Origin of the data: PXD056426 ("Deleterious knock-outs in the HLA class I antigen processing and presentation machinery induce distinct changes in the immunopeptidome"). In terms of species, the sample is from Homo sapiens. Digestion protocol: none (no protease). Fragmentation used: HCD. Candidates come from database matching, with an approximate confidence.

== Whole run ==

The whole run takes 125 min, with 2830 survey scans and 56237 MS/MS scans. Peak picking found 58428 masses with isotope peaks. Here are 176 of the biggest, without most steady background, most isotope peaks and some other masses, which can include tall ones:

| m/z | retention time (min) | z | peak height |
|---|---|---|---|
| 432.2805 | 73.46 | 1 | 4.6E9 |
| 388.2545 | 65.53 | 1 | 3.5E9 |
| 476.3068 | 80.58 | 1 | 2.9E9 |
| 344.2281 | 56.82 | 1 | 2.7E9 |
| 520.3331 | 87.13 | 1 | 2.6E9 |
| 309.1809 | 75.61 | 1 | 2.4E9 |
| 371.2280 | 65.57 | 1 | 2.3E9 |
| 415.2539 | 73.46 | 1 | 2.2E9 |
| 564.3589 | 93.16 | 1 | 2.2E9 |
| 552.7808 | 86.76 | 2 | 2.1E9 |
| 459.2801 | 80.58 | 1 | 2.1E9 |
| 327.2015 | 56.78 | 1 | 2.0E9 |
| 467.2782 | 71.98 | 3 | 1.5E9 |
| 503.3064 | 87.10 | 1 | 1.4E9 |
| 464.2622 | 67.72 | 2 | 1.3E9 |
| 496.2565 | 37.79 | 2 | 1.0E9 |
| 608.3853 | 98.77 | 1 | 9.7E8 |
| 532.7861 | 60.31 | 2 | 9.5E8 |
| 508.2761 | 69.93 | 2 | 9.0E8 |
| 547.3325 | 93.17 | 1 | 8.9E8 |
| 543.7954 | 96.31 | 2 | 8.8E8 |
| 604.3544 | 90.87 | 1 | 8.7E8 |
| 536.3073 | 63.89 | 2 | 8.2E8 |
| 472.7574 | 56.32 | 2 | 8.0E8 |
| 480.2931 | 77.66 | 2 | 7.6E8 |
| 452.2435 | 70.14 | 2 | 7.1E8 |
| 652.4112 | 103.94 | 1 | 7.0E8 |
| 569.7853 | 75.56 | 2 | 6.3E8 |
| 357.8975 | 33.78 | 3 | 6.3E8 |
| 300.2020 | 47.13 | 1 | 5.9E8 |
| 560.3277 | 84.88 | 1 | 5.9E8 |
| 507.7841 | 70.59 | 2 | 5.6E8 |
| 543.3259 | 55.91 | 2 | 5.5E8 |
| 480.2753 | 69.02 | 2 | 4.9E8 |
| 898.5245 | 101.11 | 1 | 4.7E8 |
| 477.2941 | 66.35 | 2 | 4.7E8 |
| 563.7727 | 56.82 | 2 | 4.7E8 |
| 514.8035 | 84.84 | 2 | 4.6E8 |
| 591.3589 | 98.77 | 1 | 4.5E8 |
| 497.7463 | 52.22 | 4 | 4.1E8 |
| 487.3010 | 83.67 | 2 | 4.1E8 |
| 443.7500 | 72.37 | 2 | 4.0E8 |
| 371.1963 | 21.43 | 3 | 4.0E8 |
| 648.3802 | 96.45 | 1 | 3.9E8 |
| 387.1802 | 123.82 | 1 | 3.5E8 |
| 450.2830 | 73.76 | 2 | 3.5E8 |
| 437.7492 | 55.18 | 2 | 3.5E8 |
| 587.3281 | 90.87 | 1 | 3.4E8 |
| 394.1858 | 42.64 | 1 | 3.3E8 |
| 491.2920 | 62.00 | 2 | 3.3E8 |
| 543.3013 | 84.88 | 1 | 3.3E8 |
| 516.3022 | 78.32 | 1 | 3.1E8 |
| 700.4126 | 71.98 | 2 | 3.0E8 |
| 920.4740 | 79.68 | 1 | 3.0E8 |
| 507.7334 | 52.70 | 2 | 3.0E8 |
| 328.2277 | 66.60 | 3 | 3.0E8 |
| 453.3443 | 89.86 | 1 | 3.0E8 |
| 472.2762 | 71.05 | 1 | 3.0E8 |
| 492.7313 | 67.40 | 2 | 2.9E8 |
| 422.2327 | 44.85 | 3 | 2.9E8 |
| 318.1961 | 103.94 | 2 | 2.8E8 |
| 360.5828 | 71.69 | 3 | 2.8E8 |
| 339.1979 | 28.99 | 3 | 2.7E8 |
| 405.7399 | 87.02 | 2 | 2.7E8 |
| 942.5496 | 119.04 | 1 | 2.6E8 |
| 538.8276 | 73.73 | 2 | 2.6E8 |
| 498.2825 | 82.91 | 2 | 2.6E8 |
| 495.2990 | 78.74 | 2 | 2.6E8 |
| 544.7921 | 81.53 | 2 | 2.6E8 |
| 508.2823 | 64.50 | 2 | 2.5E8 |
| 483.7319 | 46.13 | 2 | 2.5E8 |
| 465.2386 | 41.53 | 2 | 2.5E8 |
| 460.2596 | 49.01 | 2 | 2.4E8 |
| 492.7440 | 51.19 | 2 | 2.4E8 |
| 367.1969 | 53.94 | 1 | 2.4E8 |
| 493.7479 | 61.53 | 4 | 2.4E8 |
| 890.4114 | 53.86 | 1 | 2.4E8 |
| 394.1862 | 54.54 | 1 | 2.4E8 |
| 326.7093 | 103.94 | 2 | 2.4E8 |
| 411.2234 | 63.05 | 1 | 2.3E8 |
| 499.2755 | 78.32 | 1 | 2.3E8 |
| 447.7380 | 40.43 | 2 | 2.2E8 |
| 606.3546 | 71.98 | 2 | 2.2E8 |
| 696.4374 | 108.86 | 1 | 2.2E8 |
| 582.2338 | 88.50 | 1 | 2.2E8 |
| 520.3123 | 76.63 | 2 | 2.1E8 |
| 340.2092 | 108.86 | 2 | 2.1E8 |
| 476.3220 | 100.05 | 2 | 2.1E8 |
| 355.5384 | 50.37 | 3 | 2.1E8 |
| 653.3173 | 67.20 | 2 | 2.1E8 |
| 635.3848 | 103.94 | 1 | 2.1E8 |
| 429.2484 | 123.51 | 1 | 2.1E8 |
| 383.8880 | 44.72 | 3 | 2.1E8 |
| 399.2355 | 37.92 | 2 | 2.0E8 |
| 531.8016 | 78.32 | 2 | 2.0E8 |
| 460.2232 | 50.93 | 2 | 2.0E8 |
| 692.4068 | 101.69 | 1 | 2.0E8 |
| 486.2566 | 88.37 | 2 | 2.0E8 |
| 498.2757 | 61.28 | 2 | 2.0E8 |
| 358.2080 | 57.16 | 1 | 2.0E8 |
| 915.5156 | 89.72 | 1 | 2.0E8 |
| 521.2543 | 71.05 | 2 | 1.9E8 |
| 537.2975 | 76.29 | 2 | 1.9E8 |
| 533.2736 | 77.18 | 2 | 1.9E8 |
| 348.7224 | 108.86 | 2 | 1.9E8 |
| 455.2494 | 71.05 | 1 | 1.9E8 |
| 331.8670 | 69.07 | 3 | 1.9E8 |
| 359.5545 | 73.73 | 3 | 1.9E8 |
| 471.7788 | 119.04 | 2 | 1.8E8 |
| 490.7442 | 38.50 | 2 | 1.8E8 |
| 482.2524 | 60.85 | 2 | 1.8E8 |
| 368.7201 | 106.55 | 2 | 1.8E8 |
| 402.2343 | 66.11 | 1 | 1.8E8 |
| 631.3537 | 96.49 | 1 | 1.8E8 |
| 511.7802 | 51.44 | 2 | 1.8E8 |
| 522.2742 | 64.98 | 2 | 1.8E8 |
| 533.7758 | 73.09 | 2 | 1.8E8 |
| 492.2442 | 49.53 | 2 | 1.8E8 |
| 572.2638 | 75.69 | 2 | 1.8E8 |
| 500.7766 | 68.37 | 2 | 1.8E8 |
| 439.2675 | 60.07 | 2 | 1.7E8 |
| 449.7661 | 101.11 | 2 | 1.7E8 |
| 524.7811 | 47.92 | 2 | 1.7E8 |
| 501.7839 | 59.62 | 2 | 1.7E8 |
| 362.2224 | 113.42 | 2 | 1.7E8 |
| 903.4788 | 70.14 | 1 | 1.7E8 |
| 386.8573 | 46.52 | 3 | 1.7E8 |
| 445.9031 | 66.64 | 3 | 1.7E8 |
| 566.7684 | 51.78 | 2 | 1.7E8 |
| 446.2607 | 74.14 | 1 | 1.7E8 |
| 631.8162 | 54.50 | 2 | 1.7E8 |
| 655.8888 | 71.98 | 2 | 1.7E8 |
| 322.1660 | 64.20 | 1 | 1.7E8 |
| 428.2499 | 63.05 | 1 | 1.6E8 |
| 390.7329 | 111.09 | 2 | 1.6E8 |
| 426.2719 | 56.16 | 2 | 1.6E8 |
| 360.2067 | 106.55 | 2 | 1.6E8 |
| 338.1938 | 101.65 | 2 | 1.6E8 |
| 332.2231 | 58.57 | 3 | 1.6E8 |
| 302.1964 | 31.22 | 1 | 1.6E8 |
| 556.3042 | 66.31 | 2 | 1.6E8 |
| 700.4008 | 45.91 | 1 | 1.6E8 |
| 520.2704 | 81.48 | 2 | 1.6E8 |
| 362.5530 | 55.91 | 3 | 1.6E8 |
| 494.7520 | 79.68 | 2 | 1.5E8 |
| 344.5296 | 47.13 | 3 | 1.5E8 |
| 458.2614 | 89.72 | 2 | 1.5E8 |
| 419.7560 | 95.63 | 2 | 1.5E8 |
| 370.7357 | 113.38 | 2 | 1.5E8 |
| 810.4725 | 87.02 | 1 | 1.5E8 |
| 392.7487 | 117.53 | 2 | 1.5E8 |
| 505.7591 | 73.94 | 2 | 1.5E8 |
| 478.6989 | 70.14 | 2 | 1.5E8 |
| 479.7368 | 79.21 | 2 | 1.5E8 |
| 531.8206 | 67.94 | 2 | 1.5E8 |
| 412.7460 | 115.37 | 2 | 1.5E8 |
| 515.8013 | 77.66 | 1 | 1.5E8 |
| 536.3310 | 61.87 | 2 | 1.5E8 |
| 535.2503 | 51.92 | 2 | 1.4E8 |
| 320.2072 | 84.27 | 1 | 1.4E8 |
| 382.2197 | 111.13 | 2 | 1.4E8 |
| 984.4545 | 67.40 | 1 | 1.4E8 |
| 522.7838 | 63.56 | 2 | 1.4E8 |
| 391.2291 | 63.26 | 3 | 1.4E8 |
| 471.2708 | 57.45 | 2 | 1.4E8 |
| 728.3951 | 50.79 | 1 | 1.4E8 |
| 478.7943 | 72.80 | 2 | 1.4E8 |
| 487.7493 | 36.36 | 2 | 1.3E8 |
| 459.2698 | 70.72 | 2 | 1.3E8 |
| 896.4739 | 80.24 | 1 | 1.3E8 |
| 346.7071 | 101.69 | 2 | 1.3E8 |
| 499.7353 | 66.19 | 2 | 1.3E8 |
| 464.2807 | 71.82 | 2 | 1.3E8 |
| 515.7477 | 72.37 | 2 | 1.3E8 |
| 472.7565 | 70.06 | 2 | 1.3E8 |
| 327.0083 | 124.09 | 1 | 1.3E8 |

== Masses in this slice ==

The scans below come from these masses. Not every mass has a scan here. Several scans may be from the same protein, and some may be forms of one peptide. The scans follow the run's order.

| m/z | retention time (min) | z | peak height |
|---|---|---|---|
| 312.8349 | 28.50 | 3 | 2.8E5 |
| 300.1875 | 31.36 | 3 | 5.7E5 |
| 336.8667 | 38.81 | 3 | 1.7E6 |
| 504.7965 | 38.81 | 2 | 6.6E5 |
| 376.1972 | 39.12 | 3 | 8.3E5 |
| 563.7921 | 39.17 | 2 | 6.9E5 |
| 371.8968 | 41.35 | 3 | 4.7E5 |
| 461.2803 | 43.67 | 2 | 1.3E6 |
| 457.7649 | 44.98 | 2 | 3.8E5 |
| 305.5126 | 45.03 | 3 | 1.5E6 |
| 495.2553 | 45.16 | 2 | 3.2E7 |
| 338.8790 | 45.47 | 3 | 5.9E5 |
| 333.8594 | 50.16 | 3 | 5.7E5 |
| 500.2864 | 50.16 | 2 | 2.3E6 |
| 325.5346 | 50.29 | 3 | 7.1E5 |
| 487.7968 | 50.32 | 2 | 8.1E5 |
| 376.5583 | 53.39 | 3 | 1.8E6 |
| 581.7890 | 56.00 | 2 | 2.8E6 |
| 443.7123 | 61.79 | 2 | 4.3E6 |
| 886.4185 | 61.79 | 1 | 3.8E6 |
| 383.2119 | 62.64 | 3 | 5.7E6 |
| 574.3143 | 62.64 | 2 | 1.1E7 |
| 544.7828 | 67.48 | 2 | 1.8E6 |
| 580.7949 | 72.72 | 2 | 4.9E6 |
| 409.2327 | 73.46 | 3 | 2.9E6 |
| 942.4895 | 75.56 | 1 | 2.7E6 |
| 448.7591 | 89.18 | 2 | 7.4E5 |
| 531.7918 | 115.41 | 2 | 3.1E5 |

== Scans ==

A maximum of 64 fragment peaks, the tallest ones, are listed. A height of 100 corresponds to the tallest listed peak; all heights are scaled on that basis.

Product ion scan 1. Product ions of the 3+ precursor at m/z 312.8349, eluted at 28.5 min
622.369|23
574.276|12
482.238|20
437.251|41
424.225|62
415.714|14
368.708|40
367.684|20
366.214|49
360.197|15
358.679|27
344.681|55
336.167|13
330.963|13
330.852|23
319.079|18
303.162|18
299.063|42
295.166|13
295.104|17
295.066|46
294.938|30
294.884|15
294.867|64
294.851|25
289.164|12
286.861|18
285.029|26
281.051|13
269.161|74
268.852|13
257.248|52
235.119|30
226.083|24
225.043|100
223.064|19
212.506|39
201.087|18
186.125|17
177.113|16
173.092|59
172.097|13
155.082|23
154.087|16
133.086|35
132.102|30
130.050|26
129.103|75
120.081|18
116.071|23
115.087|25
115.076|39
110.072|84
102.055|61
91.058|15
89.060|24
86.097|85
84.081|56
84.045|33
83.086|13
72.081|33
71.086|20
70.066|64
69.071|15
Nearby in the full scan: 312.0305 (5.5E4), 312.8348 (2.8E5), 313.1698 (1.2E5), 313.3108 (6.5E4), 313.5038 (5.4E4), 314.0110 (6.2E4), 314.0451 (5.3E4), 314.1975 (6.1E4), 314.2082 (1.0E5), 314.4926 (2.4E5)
Putative peptide: AENGKAPHL (99%)
From: Ankyrin repeat domain-containing protein 13C (ANKRD13C, Q8N6S4)
Matched peaks:
132.102 y1
269.161 y2
366.214 y3
437.251 y4
622.369 y6
368.708 y7^2+
201.087 b2
360.197 y7-17^2+
424.225 y8-18^2+
482.238 b5-18
173.092 a2
70.066 imm(P)
84.045 imm(E-18)
84.081 imm(K-17)
86.097 imm(L/I)
102.055 imm(E)
110.072 imm(H)

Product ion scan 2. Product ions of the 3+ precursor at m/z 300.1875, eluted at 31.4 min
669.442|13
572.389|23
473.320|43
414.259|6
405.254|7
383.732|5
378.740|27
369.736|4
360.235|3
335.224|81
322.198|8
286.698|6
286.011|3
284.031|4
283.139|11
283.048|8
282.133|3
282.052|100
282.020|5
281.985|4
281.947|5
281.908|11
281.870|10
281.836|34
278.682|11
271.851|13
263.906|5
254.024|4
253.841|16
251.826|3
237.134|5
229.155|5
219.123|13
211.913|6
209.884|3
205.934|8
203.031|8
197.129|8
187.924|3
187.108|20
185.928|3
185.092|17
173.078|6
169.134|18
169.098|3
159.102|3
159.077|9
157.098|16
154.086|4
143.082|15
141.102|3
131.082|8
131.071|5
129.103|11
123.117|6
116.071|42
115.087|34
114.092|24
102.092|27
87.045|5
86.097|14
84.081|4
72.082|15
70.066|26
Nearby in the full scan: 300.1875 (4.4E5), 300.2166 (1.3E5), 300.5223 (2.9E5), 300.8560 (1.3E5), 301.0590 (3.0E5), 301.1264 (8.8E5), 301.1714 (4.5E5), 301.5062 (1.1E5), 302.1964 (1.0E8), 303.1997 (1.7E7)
Putative peptide: AASPVGKRL (99%)
From: Lysine-specific demethylase 3B (KDM3B, Q7LBC6)
Matched peaks:
473.320 y4
572.389 y5
286.698 y5^2+
669.442 y6
335.224 y6^2+
378.740 y7^2+
414.259 y8^2+
143.082 b2
114.092 y1-18
369.736 y7-18^2+
405.254 y8-18^2+
115.087 a2
70.066 imm(P)
72.082 imm(V)
84.081 imm(K-17)
86.097 imm(L/I)

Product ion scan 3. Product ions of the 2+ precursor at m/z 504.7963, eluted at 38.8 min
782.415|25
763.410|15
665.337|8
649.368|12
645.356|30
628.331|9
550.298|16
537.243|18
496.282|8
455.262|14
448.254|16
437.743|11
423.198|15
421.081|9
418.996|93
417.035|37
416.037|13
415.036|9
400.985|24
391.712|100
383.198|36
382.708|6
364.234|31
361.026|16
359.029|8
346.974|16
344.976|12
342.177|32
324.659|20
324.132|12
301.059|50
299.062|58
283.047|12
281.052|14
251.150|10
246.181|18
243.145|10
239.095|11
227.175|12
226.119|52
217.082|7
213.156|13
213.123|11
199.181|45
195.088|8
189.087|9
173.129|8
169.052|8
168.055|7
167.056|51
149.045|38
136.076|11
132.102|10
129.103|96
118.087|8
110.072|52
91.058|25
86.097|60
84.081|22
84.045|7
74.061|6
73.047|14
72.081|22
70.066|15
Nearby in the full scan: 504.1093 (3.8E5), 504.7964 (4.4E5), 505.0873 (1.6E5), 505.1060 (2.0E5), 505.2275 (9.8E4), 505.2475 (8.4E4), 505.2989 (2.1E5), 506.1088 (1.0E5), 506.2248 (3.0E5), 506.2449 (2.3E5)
Putative peptide: ILHGEVNKV (99%)
From: Nucleoporin-62 C-terminal-like protein (NUP62CL, Q9H1M0)
Matched peaks:
118.087 y1
246.181 y2
645.356 y6
782.415 y7
391.712 y7^2+
448.254 y8^2+
227.175 b2
364.234 b3
550.298 b5
649.368 b6
763.410 b7
628.331 y6-17
382.708 y7-18^2+
383.198 y7-17^2+
437.743 b8-17^2+
199.181 a2
496.282 parent-17^2+
324.132 internal HGE
423.198 internal HGEV
72.081 imm(V)
84.045 imm(E-18)
84.081 imm(K-17)
86.097 imm(L/I)
110.072 imm(H)

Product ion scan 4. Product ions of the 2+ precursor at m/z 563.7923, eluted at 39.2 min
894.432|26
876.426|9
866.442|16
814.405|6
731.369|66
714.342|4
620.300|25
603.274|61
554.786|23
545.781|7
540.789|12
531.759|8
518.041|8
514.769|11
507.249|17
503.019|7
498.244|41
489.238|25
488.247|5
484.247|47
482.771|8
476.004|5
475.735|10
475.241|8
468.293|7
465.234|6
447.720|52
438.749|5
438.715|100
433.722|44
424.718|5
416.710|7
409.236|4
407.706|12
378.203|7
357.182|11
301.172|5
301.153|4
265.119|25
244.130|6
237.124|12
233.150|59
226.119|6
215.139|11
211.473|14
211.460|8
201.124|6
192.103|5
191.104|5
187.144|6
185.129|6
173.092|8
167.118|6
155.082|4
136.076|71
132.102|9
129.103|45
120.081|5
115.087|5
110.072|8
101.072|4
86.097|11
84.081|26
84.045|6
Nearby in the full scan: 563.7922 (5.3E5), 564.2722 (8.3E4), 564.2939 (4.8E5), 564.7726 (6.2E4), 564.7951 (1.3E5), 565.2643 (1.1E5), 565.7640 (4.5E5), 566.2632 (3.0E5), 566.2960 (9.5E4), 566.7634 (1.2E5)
Putative peptide: RETTDKYTL (99%)
From: Protocadherin Fat 1 (FAT1, Q14517)
Matched peaks:
132.102 y1
233.150 y2
488.247 b4
603.274 b5
731.369 b6
894.432 b7
447.720 b7^2+
498.244 b8^2+
215.139 y2-18
378.203 y3-18
714.342 b6-17
357.182 b6-18^2+
876.426 b7-18
438.715 b7-18^2+
489.238 b8-18^2+
866.442 a7
554.786 parent-18^2+
237.124 internal YT-28
244.130 internal DK
265.119 internal YT
84.045 imm(E-18)
84.081 imm(K-17)
86.097 imm(L/I)
136.076 imm(Y)

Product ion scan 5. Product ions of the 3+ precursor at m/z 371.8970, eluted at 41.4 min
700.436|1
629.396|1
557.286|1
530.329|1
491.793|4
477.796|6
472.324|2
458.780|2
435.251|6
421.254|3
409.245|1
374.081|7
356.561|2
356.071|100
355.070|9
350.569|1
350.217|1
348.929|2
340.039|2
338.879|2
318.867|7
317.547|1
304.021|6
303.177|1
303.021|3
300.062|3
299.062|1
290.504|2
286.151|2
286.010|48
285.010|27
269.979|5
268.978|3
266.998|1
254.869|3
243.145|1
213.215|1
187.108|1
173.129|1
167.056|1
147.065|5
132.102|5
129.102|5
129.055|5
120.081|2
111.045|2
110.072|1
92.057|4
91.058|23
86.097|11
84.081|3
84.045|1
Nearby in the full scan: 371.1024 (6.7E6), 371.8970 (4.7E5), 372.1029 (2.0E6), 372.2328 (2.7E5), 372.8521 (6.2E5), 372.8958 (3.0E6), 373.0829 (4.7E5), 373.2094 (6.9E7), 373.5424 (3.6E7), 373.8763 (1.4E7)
Putative peptide: REKAVRELL (90%)
From: Nuclear pore complex protein Nup98-Nup96 (NUP98, P52948)
Matched peaks:
132.102 y1
530.329 y4
629.396 y5
700.436 y6
286.151 b2
243.145 b4^2+
435.251 b7^2+
491.793 b8^2+
84.045 imm(E-18)
84.081 imm(K-17)
86.097 imm(L/I)

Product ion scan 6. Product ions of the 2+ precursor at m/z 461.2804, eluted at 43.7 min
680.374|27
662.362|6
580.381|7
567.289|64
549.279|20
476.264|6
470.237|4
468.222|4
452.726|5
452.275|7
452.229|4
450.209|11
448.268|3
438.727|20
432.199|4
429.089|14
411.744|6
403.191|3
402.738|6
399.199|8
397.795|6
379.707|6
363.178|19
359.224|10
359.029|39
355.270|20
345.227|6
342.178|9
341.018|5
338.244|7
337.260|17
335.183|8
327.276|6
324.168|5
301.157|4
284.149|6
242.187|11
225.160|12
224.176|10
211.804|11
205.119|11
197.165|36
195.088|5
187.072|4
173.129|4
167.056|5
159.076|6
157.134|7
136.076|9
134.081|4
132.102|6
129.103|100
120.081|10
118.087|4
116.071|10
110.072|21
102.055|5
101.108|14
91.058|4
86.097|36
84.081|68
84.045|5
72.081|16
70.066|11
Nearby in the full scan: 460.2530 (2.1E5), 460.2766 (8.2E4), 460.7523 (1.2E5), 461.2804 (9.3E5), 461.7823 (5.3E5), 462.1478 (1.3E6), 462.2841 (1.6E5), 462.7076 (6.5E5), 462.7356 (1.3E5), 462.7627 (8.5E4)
Putative peptide: KLLPAGHSV (99%)
From: Neugrin (NGRN, Q9NPE2)
Matched peaks:
118.087 y1
205.119 y2
342.178 y3
399.199 y4
470.237 y5
567.289 y6
284.149 y6^2+
680.374 y7
242.187 b2
355.270 b3
580.381 b6
359.224 b7^2+
402.738 b8^2+
324.168 y3-18
452.229 y5-18
549.279 y6-18
662.362 y7-18
224.176 b2-18
225.160 b2-17
337.260 b3-18
338.244 b3-17
101.108 a1
327.276 a3
452.275 parent-18^2+
195.088 internal GH
363.178 internal PAGH
450.209 internal PAGHS
70.066 imm(P)
72.081 imm(V)
84.081 imm(K-17)
86.097 imm(L/I)
110.072 imm(H)

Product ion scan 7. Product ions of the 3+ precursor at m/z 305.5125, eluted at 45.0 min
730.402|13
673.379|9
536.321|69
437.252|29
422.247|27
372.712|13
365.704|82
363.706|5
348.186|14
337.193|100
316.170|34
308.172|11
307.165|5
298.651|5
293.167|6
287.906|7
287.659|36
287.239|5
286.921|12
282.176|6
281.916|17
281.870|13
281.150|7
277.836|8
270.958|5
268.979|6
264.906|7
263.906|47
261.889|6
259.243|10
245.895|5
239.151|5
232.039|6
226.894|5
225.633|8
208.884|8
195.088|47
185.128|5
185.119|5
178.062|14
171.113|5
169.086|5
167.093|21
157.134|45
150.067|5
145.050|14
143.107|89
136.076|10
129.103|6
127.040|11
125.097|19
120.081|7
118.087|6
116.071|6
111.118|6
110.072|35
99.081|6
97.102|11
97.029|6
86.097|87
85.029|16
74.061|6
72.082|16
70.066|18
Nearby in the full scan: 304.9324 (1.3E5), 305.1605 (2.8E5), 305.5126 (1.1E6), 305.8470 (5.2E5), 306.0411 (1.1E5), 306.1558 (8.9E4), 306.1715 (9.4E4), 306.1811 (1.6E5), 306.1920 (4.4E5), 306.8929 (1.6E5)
Putative peptide: ALGHVRYV (99%)
From: 1-acyl-sn-glycerol-3-phosphate acyltransferase epsilon (AGPAT5, Q9NUQ2)
Matched peaks:
118.087 y1
281.150 y2
437.252 y3
536.321 y4
673.379 y5
337.193 y5^2+
730.402 y6
365.704 y6^2+
422.247 y7^2+
185.128 b2
157.134 a2
167.093 internal GH-28
171.113 internal LG
195.088 internal GH
308.172 internal LGH
72.082 imm(V)
86.097 imm(L/I)
110.072 imm(H)
136.076 imm(Y)

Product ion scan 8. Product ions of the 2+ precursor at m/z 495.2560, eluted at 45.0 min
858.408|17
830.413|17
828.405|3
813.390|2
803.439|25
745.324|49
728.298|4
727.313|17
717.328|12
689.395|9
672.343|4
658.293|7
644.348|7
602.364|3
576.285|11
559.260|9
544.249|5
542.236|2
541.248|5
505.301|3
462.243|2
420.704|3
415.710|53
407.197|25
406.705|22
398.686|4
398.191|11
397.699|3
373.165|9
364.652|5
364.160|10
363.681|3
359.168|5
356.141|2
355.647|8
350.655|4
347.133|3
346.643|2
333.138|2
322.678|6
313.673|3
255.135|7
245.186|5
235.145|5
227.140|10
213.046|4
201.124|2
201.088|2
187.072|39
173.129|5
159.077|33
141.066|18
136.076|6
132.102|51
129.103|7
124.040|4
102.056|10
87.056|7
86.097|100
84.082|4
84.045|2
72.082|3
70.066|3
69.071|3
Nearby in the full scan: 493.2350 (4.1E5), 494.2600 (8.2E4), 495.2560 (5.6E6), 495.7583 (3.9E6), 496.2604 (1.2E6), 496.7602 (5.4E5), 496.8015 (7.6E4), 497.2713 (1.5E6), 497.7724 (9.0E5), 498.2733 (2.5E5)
Putative peptide: GENSRNSIL (99%)
From: Lysine-specific demethylase 3B (KDM3B, Q7LBC6)
Matched peaks:
132.102 y1
245.186 y2
602.364 y5
689.395 y6
803.439 y7
187.072 b2
544.249 b5
658.293 b6
745.324 b7
373.165 b7^2+
858.408 b8
727.313 b7-18
728.298 b7-17
364.160 b7-18^2+
364.652 b7-17^2+
420.704 b8-18^2+
159.077 a2
717.328 a7
830.413 a8
173.129 internal SI-28
201.124 internal SI
84.045 imm(E-18)
86.097 imm(L/I)
87.056 imm(N)
102.056 imm(E)

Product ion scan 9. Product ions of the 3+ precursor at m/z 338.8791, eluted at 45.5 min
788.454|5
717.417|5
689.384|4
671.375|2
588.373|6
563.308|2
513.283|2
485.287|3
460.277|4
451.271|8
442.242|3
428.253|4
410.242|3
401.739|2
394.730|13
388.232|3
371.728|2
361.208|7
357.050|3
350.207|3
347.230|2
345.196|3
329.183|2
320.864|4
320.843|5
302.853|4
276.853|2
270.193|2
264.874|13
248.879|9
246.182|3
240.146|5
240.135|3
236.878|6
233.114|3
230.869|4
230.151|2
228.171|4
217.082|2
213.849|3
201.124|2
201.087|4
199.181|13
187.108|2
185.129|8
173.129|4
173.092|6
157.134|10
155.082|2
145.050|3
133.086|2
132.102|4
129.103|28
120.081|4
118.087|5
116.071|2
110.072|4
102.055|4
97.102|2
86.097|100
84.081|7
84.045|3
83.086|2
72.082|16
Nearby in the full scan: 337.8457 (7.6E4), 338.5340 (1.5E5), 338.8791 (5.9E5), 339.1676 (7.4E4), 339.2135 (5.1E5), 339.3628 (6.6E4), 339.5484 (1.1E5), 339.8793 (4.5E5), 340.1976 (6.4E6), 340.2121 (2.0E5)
Putative peptide: IIAEKVKDV (99%)
From: Protein Jade-3 (JADE3, Q92613)
Matched peaks:
118.087 y1
233.114 y2
361.208 y3
460.277 y4
588.373 y5
717.417 y6
788.454 y7
394.730 y7^2+
451.271 y8^2+
350.207 y6-18^2+
199.181 a2
157.134 internal IA-28
173.092 internal AE-28
185.129 internal IA
201.087 internal AE
228.171 internal KV
329.183 internal AEK
428.253 internal AEKV
72.082 imm(V)
84.045 imm(E-18)
84.081 imm(K-17)
86.097 imm(L/I)
102.055 imm(E)

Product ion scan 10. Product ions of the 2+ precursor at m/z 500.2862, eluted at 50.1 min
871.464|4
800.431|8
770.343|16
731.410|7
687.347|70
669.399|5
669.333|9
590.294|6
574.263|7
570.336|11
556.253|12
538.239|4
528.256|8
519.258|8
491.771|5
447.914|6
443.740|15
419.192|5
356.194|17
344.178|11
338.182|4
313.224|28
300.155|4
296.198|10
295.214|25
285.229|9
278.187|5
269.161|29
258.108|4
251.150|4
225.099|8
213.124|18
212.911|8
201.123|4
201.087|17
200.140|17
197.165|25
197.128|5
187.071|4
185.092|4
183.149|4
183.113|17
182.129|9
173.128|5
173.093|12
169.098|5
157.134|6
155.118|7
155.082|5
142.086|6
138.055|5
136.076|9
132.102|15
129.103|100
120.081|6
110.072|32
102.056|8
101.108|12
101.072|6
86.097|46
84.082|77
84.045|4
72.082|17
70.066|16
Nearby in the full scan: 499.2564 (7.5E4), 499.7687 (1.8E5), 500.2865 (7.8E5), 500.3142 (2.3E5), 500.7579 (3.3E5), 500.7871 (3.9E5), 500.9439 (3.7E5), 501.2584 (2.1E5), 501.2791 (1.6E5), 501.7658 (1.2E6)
Putative peptide: KAIPAYSHL (99%)
From: Protocadherin Fat 1 (FAT1, Q14517)
Matched peaks:
132.102 y1
269.161 y2
356.194 y3
519.258 y4
590.294 y5
687.347 y6
344.178 y6^2+
800.431 y7
871.464 y8
200.140 b2
313.224 b3
731.410 b7
251.150 y2-18
338.182 y3-18
669.333 y6-18
182.129 b2-18
183.113 b2-17
295.214 b3-18
296.198 b3-17
197.128 b4-17^2+
101.108 a1
285.229 a3
491.771 parent-17^2+
169.098 internal PA
225.099 internal SH
419.192 internal PAYS
556.253 internal PAYSH
70.066 imm(P)
84.082 imm(K-17)
86.097 imm(L/I)
110.072 imm(H)
136.076 imm(Y)

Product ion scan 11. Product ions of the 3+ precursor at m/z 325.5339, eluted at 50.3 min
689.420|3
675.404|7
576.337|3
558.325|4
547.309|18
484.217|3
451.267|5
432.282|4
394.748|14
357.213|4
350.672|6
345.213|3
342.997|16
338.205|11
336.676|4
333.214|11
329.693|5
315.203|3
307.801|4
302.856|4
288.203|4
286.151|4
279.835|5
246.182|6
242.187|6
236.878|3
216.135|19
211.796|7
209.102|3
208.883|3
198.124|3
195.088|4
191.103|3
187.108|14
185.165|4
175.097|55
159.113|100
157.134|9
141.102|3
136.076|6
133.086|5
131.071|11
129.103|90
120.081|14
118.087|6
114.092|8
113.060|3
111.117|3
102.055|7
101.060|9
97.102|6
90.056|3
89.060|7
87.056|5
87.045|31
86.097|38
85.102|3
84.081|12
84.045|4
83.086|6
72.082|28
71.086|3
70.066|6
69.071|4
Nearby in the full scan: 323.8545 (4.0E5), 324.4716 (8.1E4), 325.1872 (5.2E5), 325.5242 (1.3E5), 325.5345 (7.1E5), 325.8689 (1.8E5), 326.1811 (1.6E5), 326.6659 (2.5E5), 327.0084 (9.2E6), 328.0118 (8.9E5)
Putative peptide: SVLKDVSKV (99%)
From: Lysine-specific demethylase 3B (KDM3B, Q7LBC6)
Matched peaks:
118.087 y1
246.182 y2
333.214 y3
432.282 y4
547.309 y5
675.404 y6
338.205 y6^2+
394.748 y7^2+
187.108 b2
315.203 y3-18
329.693 y6-17^2+
159.113 a2
357.213 internal LKD
72.082 imm(V)
84.081 imm(K-17)
86.097 imm(L/I)

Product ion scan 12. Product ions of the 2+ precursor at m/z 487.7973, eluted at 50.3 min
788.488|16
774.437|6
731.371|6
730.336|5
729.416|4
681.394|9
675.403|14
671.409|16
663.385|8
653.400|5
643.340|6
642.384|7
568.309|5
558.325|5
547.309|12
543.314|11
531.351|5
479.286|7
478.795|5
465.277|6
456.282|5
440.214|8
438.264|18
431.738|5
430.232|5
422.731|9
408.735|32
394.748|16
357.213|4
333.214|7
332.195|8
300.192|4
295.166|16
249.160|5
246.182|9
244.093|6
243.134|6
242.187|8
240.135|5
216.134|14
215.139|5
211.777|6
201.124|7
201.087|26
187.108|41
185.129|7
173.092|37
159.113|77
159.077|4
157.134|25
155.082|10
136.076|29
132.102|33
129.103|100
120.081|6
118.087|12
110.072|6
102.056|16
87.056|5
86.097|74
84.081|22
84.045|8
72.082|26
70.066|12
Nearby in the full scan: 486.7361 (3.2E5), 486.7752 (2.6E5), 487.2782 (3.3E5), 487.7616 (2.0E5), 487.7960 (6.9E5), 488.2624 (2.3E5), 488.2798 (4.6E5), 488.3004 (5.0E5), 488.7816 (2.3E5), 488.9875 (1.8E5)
Same neutral mass as scan 11, in a different charge state and at about the same time. Recurring here: that scan's b2, y1, y2, y3, y5, y6 and y7^2+.
Putative peptide: SVLKDVSKV (99%)
From: Lysine-specific demethylase 3B (KDM3B, Q7LBC6)
Matched peaks:
118.087 y1
246.182 y2
333.214 y3
547.309 y5
675.403 y6
788.488 y7
394.748 y7^2+
187.108 b2
300.192 b3
543.314 b5
642.384 b6
729.416 b7
159.113 a2
478.795 parent-18^2+
479.286 parent-17^2+
357.213 internal LKD
430.232 internal KDVS
456.282 internal VLKD
72.082 imm(V)
84.081 imm(K-17)
86.097 imm(L/I)

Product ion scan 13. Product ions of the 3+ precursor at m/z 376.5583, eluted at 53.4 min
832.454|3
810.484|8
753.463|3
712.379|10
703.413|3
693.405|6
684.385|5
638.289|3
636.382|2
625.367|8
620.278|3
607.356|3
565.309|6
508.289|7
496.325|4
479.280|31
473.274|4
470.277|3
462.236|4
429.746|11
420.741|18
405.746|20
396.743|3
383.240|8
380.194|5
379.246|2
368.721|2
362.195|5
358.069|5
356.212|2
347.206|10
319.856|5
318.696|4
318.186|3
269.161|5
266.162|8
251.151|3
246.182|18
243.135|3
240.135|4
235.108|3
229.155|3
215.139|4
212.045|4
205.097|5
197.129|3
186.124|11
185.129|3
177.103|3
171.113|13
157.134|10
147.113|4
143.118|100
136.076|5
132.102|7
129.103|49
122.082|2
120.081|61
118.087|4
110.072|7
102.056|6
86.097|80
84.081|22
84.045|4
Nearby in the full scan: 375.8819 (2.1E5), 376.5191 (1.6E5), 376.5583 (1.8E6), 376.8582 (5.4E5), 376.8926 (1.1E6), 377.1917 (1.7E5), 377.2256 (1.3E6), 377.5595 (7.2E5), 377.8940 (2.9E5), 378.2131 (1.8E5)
Putative peptide: GLFGKELHKV (99%)
From: Oxysterol-binding protein-related protein 2 (OSBPL2, Q9H1P3) (or a close relative)
Matched peaks:
118.087 y1
246.182 y2
383.240 y3
496.325 y4
625.367 y5
753.463 y6
810.484 y7
405.746 y7^2+
479.280 y8^2+
319.856 y8^3+
171.113 b2
229.155 y2-17
607.356 y5-18
368.721 y6-17^2+
396.743 y7-18^2+
470.277 y8-18^2+
143.118 a2
177.103 internal FG-28
186.124 internal GK
205.097 internal FG
215.139 internal EL-28
243.135 internal EL
251.151 internal LH
266.162 internal HK
379.246 internal LHK
380.194 internal ELH
462.236 internal FGKE
508.289 internal KELH
84.045 imm(E-18)
84.081 imm(K-17)
86.097 imm(L/I)
102.056 imm(E)
110.072 imm(H)
120.081 imm(F)

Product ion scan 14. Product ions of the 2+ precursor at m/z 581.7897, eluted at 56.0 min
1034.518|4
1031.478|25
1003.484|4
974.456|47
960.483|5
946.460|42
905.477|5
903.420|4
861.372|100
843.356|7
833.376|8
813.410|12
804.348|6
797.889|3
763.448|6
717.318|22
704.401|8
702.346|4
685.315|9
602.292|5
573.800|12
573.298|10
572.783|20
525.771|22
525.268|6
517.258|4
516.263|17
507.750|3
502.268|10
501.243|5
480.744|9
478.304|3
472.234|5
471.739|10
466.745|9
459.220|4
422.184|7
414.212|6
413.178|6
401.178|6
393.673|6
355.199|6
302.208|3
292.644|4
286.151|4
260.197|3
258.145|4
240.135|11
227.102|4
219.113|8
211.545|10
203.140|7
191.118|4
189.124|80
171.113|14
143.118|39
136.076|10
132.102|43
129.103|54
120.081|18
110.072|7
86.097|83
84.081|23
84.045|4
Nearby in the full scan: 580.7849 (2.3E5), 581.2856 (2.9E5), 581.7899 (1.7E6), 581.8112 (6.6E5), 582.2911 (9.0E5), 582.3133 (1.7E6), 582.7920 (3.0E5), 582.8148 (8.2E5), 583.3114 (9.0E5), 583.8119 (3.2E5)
Putative peptide: REQSTDSGLGL (99%)
From: WW domain-containing transcription regulator protein 1 (WWTR1, Q9GZV5)
Matched peaks:
132.102 y1
189.124 y2
302.208 y3
286.151 b2
414.212 b3
501.243 b4
602.292 b5
717.318 b6
804.348 b7
861.372 b8
974.456 b9
1031.478 b10
171.113 y2-18
292.644 b5-18^2+
393.673 b7-18^2+
843.356 b8-18
422.184 b8-18^2+
833.376 a8
946.460 a9
1003.484 a10
572.783 parent-18^2+
84.045 imm(E-18)
86.097 imm(L/I)
Probable second peptide in the scan: KENSPEKFAL [z=2] - y2 203.140, b2 258.145, b4 459.220, y4 478.304, b6 685.315, y6 704.401, b7 813.410, y8 905.477, b8 960.483, y9 1034.518

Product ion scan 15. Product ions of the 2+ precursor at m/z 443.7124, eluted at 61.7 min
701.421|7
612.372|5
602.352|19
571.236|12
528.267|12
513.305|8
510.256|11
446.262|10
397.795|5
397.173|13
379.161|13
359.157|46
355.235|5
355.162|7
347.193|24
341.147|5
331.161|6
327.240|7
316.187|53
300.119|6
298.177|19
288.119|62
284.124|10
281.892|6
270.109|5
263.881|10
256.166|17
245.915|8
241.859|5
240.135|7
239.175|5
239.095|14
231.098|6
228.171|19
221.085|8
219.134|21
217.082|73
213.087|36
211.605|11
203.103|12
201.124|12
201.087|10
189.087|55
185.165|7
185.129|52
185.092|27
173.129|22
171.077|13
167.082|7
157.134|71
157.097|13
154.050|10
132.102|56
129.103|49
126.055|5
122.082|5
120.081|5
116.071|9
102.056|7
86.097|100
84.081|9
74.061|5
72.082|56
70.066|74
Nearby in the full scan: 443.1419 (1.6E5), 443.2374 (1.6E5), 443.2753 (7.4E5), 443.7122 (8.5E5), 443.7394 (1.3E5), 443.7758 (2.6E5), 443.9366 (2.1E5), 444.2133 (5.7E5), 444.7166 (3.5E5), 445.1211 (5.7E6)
Putative peptide: SEAAPDPSL (99%)
From: Pleckstrin homology domain-containing family G member 4B (PLEKHG4B, Q96PX9)
Matched peaks:
132.102 y1
219.134 y2
316.187 y3
528.267 y5
217.082 b2
288.119 b3
359.157 b4
571.236 b6
201.124 y2-18
298.177 y3-18
510.256 y5-18
270.109 b3-18
341.147 b4-18
189.087 a2
331.161 a4
157.097 internal PS-28
167.082 internal PS-18
185.092 internal PS
201.087 internal EA
213.087 internal PD
240.135 internal AAP
284.124 internal APD
300.119 internal DPS
355.162 internal AAPD
397.173 internal PDPS
70.066 imm(P)
86.097 imm(L/I)
102.056 imm(E)

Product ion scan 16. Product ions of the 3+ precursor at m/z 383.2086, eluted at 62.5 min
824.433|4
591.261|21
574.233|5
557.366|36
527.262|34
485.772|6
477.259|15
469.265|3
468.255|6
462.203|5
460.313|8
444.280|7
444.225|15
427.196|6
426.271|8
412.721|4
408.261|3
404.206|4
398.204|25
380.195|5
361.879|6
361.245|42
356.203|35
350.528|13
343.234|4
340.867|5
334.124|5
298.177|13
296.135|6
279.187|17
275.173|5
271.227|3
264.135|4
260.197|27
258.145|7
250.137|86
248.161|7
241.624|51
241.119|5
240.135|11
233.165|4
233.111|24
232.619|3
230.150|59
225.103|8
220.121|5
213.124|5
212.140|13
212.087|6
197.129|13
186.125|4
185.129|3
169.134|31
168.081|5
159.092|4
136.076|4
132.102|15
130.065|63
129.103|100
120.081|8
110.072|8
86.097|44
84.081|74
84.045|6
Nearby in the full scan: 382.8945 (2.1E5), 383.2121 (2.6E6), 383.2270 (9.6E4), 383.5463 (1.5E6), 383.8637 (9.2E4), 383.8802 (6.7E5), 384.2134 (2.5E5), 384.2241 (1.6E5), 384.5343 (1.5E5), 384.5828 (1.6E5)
Putative peptide: KEWM(+15.99)PVTKL (90%)
From: Small ribosomal subunit protein uS5 (RPS2, P15880)
Matched peaks:
132.102 y1
260.197 y2
361.245 y3
460.313 y4
557.366 y5
279.187 y5^2+
258.145 b2
444.225 b3
591.261 b4
296.135 b4^2+
343.234 y3-18
240.135 b2-18
241.119 b2-17
427.196 b3-17
527.262 b4-64
574.233 b4-17
824.433 b7-64
230.150 a2
361.879 parent-64^3+
298.177 internal PVT
426.271 internal PVTK
84.045 imm(E-18)
84.081 imm(K-17)
86.097 imm(L/I)
159.092 imm(W)

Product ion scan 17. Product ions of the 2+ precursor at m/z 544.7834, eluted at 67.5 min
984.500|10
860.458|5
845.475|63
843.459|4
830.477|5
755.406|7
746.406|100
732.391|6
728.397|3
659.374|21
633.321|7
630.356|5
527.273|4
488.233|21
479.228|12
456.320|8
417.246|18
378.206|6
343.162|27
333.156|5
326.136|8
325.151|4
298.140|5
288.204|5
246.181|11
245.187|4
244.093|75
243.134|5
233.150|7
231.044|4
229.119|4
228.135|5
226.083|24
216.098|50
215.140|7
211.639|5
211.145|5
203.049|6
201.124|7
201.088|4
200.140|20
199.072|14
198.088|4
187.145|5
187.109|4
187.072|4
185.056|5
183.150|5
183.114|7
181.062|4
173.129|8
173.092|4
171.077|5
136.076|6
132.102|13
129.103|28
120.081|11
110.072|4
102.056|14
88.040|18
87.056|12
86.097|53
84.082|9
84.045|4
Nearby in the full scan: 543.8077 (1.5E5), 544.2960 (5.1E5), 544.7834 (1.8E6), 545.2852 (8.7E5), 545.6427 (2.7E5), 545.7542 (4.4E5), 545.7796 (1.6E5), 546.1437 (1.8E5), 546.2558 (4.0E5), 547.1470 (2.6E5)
Putative peptide: NEVSIEERL (99%)
From: WD repeat-containing protein 43 (WDR43, Q15061)
Matched peaks:
132.102 y1
288.204 y2
417.246 y3
659.374 y5
746.406 y6
845.475 y7
244.093 b2
343.162 b3
728.397 y6-18
226.083 b2-18
325.151 b3-18
326.136 b3-17
87.056 a1
216.098 a2
173.129 internal SI-28
183.114 internal SI-18
187.109 internal VS
201.124 internal SI
215.140 internal IE-28
229.119 internal EV
243.134 internal IE
84.045 imm(E-18)
86.097 imm(L/I)
102.056 imm(E)

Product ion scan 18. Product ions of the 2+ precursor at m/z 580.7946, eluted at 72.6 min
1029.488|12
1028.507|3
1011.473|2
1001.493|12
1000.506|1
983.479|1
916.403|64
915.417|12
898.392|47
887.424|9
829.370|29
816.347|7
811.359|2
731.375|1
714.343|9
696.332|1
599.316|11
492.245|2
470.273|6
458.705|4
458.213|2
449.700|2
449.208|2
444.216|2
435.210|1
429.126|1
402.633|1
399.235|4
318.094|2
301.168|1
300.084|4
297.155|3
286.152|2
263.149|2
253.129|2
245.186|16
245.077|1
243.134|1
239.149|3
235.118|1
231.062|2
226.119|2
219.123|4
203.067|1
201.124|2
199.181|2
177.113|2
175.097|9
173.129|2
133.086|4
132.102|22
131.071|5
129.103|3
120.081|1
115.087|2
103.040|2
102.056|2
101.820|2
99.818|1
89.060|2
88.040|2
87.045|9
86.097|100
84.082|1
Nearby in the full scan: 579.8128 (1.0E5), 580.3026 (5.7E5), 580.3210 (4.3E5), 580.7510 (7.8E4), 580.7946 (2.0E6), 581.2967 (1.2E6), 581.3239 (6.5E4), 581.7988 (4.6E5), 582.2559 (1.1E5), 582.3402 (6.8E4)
Putative peptide: RELAEDDSIL (99%)
From: ATP synthase F(0) complex subunit e, mitochondrial (ATP5ME, P56385)
Matched peaks:
132.102 y1
245.186 y2
286.152 b2
399.235 b3
470.273 b4
599.316 b5
714.343 b6
829.370 b7
916.403 b8
458.705 b8^2+
1029.488 b9
696.332 b6-18
811.359 b7-18
898.392 b8-18
449.700 b8-18^2+
1011.473 b9-18
1001.493 a9
173.129 internal SI-28
201.124 internal SI
203.067 internal DS
231.062 internal DD
243.134 internal EL
245.077 internal ED
300.084 internal DDS-18
318.094 internal DDS
86.097 imm(L/I)
88.040 imm(D)
102.056 imm(E)

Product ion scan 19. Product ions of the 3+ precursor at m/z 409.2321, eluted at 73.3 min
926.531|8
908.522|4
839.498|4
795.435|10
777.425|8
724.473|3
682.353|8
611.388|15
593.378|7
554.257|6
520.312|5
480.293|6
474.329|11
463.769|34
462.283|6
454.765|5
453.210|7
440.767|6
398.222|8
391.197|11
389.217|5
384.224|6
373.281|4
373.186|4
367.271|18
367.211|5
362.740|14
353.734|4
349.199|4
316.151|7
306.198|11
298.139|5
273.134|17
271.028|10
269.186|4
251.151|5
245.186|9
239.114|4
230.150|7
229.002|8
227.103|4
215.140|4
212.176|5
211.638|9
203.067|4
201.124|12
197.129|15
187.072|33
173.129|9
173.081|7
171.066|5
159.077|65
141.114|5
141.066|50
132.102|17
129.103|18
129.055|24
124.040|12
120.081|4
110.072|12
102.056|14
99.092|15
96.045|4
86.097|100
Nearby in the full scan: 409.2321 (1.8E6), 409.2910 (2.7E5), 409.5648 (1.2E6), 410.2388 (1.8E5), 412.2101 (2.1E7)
Putative peptide: GEISDIHTKLL (99%)
From: Serine/threonine-protein kinase TBK1 (TBK1, Q9UHD2)
Matched peaks:
132.102 y1
245.186 y2
373.281 y3
474.329 y4
611.388 y5
306.198 y5^2+
724.473 y6
362.740 y6^2+
839.498 y7
926.531 y8
463.769 y8^2+
520.312 y9^2+
187.072 b2
593.378 y5-18
353.734 y6-18^2+
908.522 y8-18
454.765 y8-18^2+
159.077 a2
173.129 internal IS-28
201.124 internal IS
203.067 internal SD
230.150 internal TK
239.114 internal HT
251.151 internal IH
298.139 internal ISD-18
316.151 internal ISD
349.199 internal HTK-18
367.211 internal HTK
453.210 internal SDIH
480.293 internal IHTK
86.097 imm(L/I)
102.056 imm(E)
110.072 imm(H)

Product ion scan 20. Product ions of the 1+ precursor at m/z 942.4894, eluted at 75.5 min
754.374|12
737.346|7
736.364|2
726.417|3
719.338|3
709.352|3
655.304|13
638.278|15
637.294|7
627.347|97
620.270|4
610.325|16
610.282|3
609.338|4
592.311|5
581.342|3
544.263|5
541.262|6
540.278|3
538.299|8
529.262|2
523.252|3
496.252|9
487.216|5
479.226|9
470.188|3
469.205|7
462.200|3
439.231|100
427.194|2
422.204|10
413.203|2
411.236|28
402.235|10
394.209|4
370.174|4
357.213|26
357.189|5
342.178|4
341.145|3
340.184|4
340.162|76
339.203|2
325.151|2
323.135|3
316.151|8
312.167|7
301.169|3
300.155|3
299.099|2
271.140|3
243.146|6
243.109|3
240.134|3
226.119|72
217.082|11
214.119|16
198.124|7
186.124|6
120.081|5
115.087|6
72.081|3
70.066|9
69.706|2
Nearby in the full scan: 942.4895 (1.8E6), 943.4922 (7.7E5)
Putative peptide: SEVPQNVGL (99%)
From: Ectopic P granules protein 5 homolog (EPG5, Q9HCE0)
Matched peaks:
402.235 y4
627.347 y6
726.417 y7
217.082 b2
316.151 b3
413.203 b4
541.262 b5
655.304 b6
754.374 b7
610.325 y6-17
523.252 b5-18
637.294 b6-18
638.278 b6-17
736.364 b7-18
737.346 b7-17
271.140 internal NVG
340.162 internal PQN
342.178 internal QNV
439.231 internal VPQN
496.252 internal PQNVG
70.066 imm(P)
72.081 imm(V)

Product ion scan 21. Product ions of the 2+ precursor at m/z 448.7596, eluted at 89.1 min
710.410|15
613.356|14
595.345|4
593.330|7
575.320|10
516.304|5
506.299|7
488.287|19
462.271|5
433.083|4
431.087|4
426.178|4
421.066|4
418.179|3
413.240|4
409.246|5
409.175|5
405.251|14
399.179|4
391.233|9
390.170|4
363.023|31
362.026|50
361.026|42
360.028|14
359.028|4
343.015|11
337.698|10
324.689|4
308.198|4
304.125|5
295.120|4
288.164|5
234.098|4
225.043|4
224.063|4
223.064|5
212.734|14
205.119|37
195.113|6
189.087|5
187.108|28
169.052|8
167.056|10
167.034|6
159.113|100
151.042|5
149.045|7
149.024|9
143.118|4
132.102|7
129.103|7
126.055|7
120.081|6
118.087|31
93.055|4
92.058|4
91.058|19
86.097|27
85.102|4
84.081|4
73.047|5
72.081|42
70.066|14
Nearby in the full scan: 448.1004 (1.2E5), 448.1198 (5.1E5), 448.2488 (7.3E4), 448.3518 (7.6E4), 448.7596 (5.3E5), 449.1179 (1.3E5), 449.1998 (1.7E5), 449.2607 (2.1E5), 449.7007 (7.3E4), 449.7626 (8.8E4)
Putative peptide: SVPPPLTSV (99%)
From: Nuclear pore complex protein Nup98-Nup96 (NUP98, P52948)
Matched peaks:
118.087 y1
205.119 y2
516.304 y5
613.356 y6
710.410 y7
187.108 b2
595.345 y6-18
159.113 a2
189.087 internal TS
195.113 internal PP
308.198 internal PPL
391.233 internal VPPP
405.251 internal PPPL
409.246 internal PPLT
506.299 internal PPPLT
593.330 internal PPPLTS
70.066 imm(P)
72.081 imm(V)
86.097 imm(L/I)

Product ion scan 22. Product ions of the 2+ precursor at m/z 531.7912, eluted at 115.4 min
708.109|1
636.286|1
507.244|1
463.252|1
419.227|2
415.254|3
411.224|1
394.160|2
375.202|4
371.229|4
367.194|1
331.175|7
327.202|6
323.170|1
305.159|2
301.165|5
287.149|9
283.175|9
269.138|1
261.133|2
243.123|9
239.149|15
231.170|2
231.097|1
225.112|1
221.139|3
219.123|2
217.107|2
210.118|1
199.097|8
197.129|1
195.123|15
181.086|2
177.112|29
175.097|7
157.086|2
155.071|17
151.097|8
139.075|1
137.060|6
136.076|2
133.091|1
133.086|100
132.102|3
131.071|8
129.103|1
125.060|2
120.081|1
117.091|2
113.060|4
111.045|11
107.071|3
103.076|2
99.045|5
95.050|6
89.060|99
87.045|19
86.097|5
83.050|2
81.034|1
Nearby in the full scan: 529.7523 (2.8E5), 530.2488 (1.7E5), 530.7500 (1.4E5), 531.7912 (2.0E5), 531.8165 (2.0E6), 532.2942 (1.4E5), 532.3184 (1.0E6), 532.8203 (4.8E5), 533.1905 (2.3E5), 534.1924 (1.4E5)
Putative peptide: TEYLEPVVL (90%)
From: Translation factor GUF1, mitochondrial (GUF1, Q8N442)
Matched peaks:
132.102 y1
231.170 y2
231.097 b2
394.160 b3
507.244 b4
636.286 b5
86.097 imm(L/I)
136.076 imm(Y)

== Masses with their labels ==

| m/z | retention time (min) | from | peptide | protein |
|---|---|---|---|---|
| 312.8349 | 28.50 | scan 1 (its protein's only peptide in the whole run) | AENGKAPHL | ANKRD13C (rests on one peptide) |
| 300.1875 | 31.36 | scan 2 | AASPVGKRL | KDM3B |
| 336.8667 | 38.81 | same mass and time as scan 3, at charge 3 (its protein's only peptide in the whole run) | ILHGEVNKV | NUP62CL (rests on one peptide) |
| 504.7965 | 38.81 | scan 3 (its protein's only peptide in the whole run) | ILHGEVNKV | NUP62CL (rests on one peptide) |
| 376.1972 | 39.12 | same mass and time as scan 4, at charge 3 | RETTDKYTL | FAT1 |
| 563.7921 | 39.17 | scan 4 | RETTDKYTL | FAT1 |
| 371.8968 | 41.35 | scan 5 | REKAVRELL | NUP98 |
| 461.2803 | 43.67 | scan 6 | KLLPAGHSV | NGRN |
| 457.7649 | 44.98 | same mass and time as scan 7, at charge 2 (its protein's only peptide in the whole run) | ALGHVRYV | AGPAT5 (rests on one peptide) |
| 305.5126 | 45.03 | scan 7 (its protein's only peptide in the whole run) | ALGHVRYV | AGPAT5 (rests on one peptide) |
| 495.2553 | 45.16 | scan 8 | GENSRNSIL | KDM3B |
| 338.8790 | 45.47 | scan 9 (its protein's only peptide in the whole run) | IIAEKVKDV | JADE3 (rests on one peptide) |
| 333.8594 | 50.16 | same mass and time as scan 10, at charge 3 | KAIPAYSHL | FAT1 |
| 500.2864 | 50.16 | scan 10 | KAIPAYSHL | FAT1 |
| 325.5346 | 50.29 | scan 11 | SVLKDVSKV | KDM3B |
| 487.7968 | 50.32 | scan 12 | SVLKDVSKV | KDM3B |
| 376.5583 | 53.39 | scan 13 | GLFGKELHKV | OSBPL2 (or a close relative) |
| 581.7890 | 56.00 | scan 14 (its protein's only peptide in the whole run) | REQSTDSGLGL | WWTR1 (rests on one peptide) |
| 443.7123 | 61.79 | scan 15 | SEAAPDPSL | PLEKHG4B |
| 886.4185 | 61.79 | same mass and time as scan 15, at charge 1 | SEAAPDPSL | PLEKHG4B |
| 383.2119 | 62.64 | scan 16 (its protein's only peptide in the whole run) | KEWM(+15.99)PVTKL | RPS2 (rests on one peptide) |
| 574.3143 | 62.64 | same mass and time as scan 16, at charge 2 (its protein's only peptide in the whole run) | KEWM(+15.99)PVTKL | RPS2 (rests on one peptide) |
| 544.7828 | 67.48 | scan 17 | NEVSIEERL | WDR43 |
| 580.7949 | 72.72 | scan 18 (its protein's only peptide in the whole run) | RELAEDDSIL | ATP5ME (rests on one peptide) |
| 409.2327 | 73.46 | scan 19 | GEISDIHTKLL | TBK1 |
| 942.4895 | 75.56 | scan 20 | SEVPQNVGL | EPG5 |
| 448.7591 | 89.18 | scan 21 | SVPPPLTSV | NUP98 |
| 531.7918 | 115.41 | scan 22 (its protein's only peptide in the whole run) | TEYLEPVVL | GUF1 (rests on one peptide) |

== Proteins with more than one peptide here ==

- Scans 2, 8, 11 and 12: 3 peptides of Lysine-specific demethylase 3B (KDM3B, Q7LBC6). These scans cover residues 5-13, 459-467 and 880-888 of its 1761 residues.
- Scans 4 and 10: 2 peptides of Protocadherin Fat 1 (FAT1, Q14517). These scans cover residues 390-398 and 782-790 of its 4588 residues.
- Scans 5 and 21: 2 peptides of Nuclear pore complex protein Nup98-Nup96 (NUP98, P52948). These scans cover residues 1086-1094 and 1578-1586 of its 1817 residues.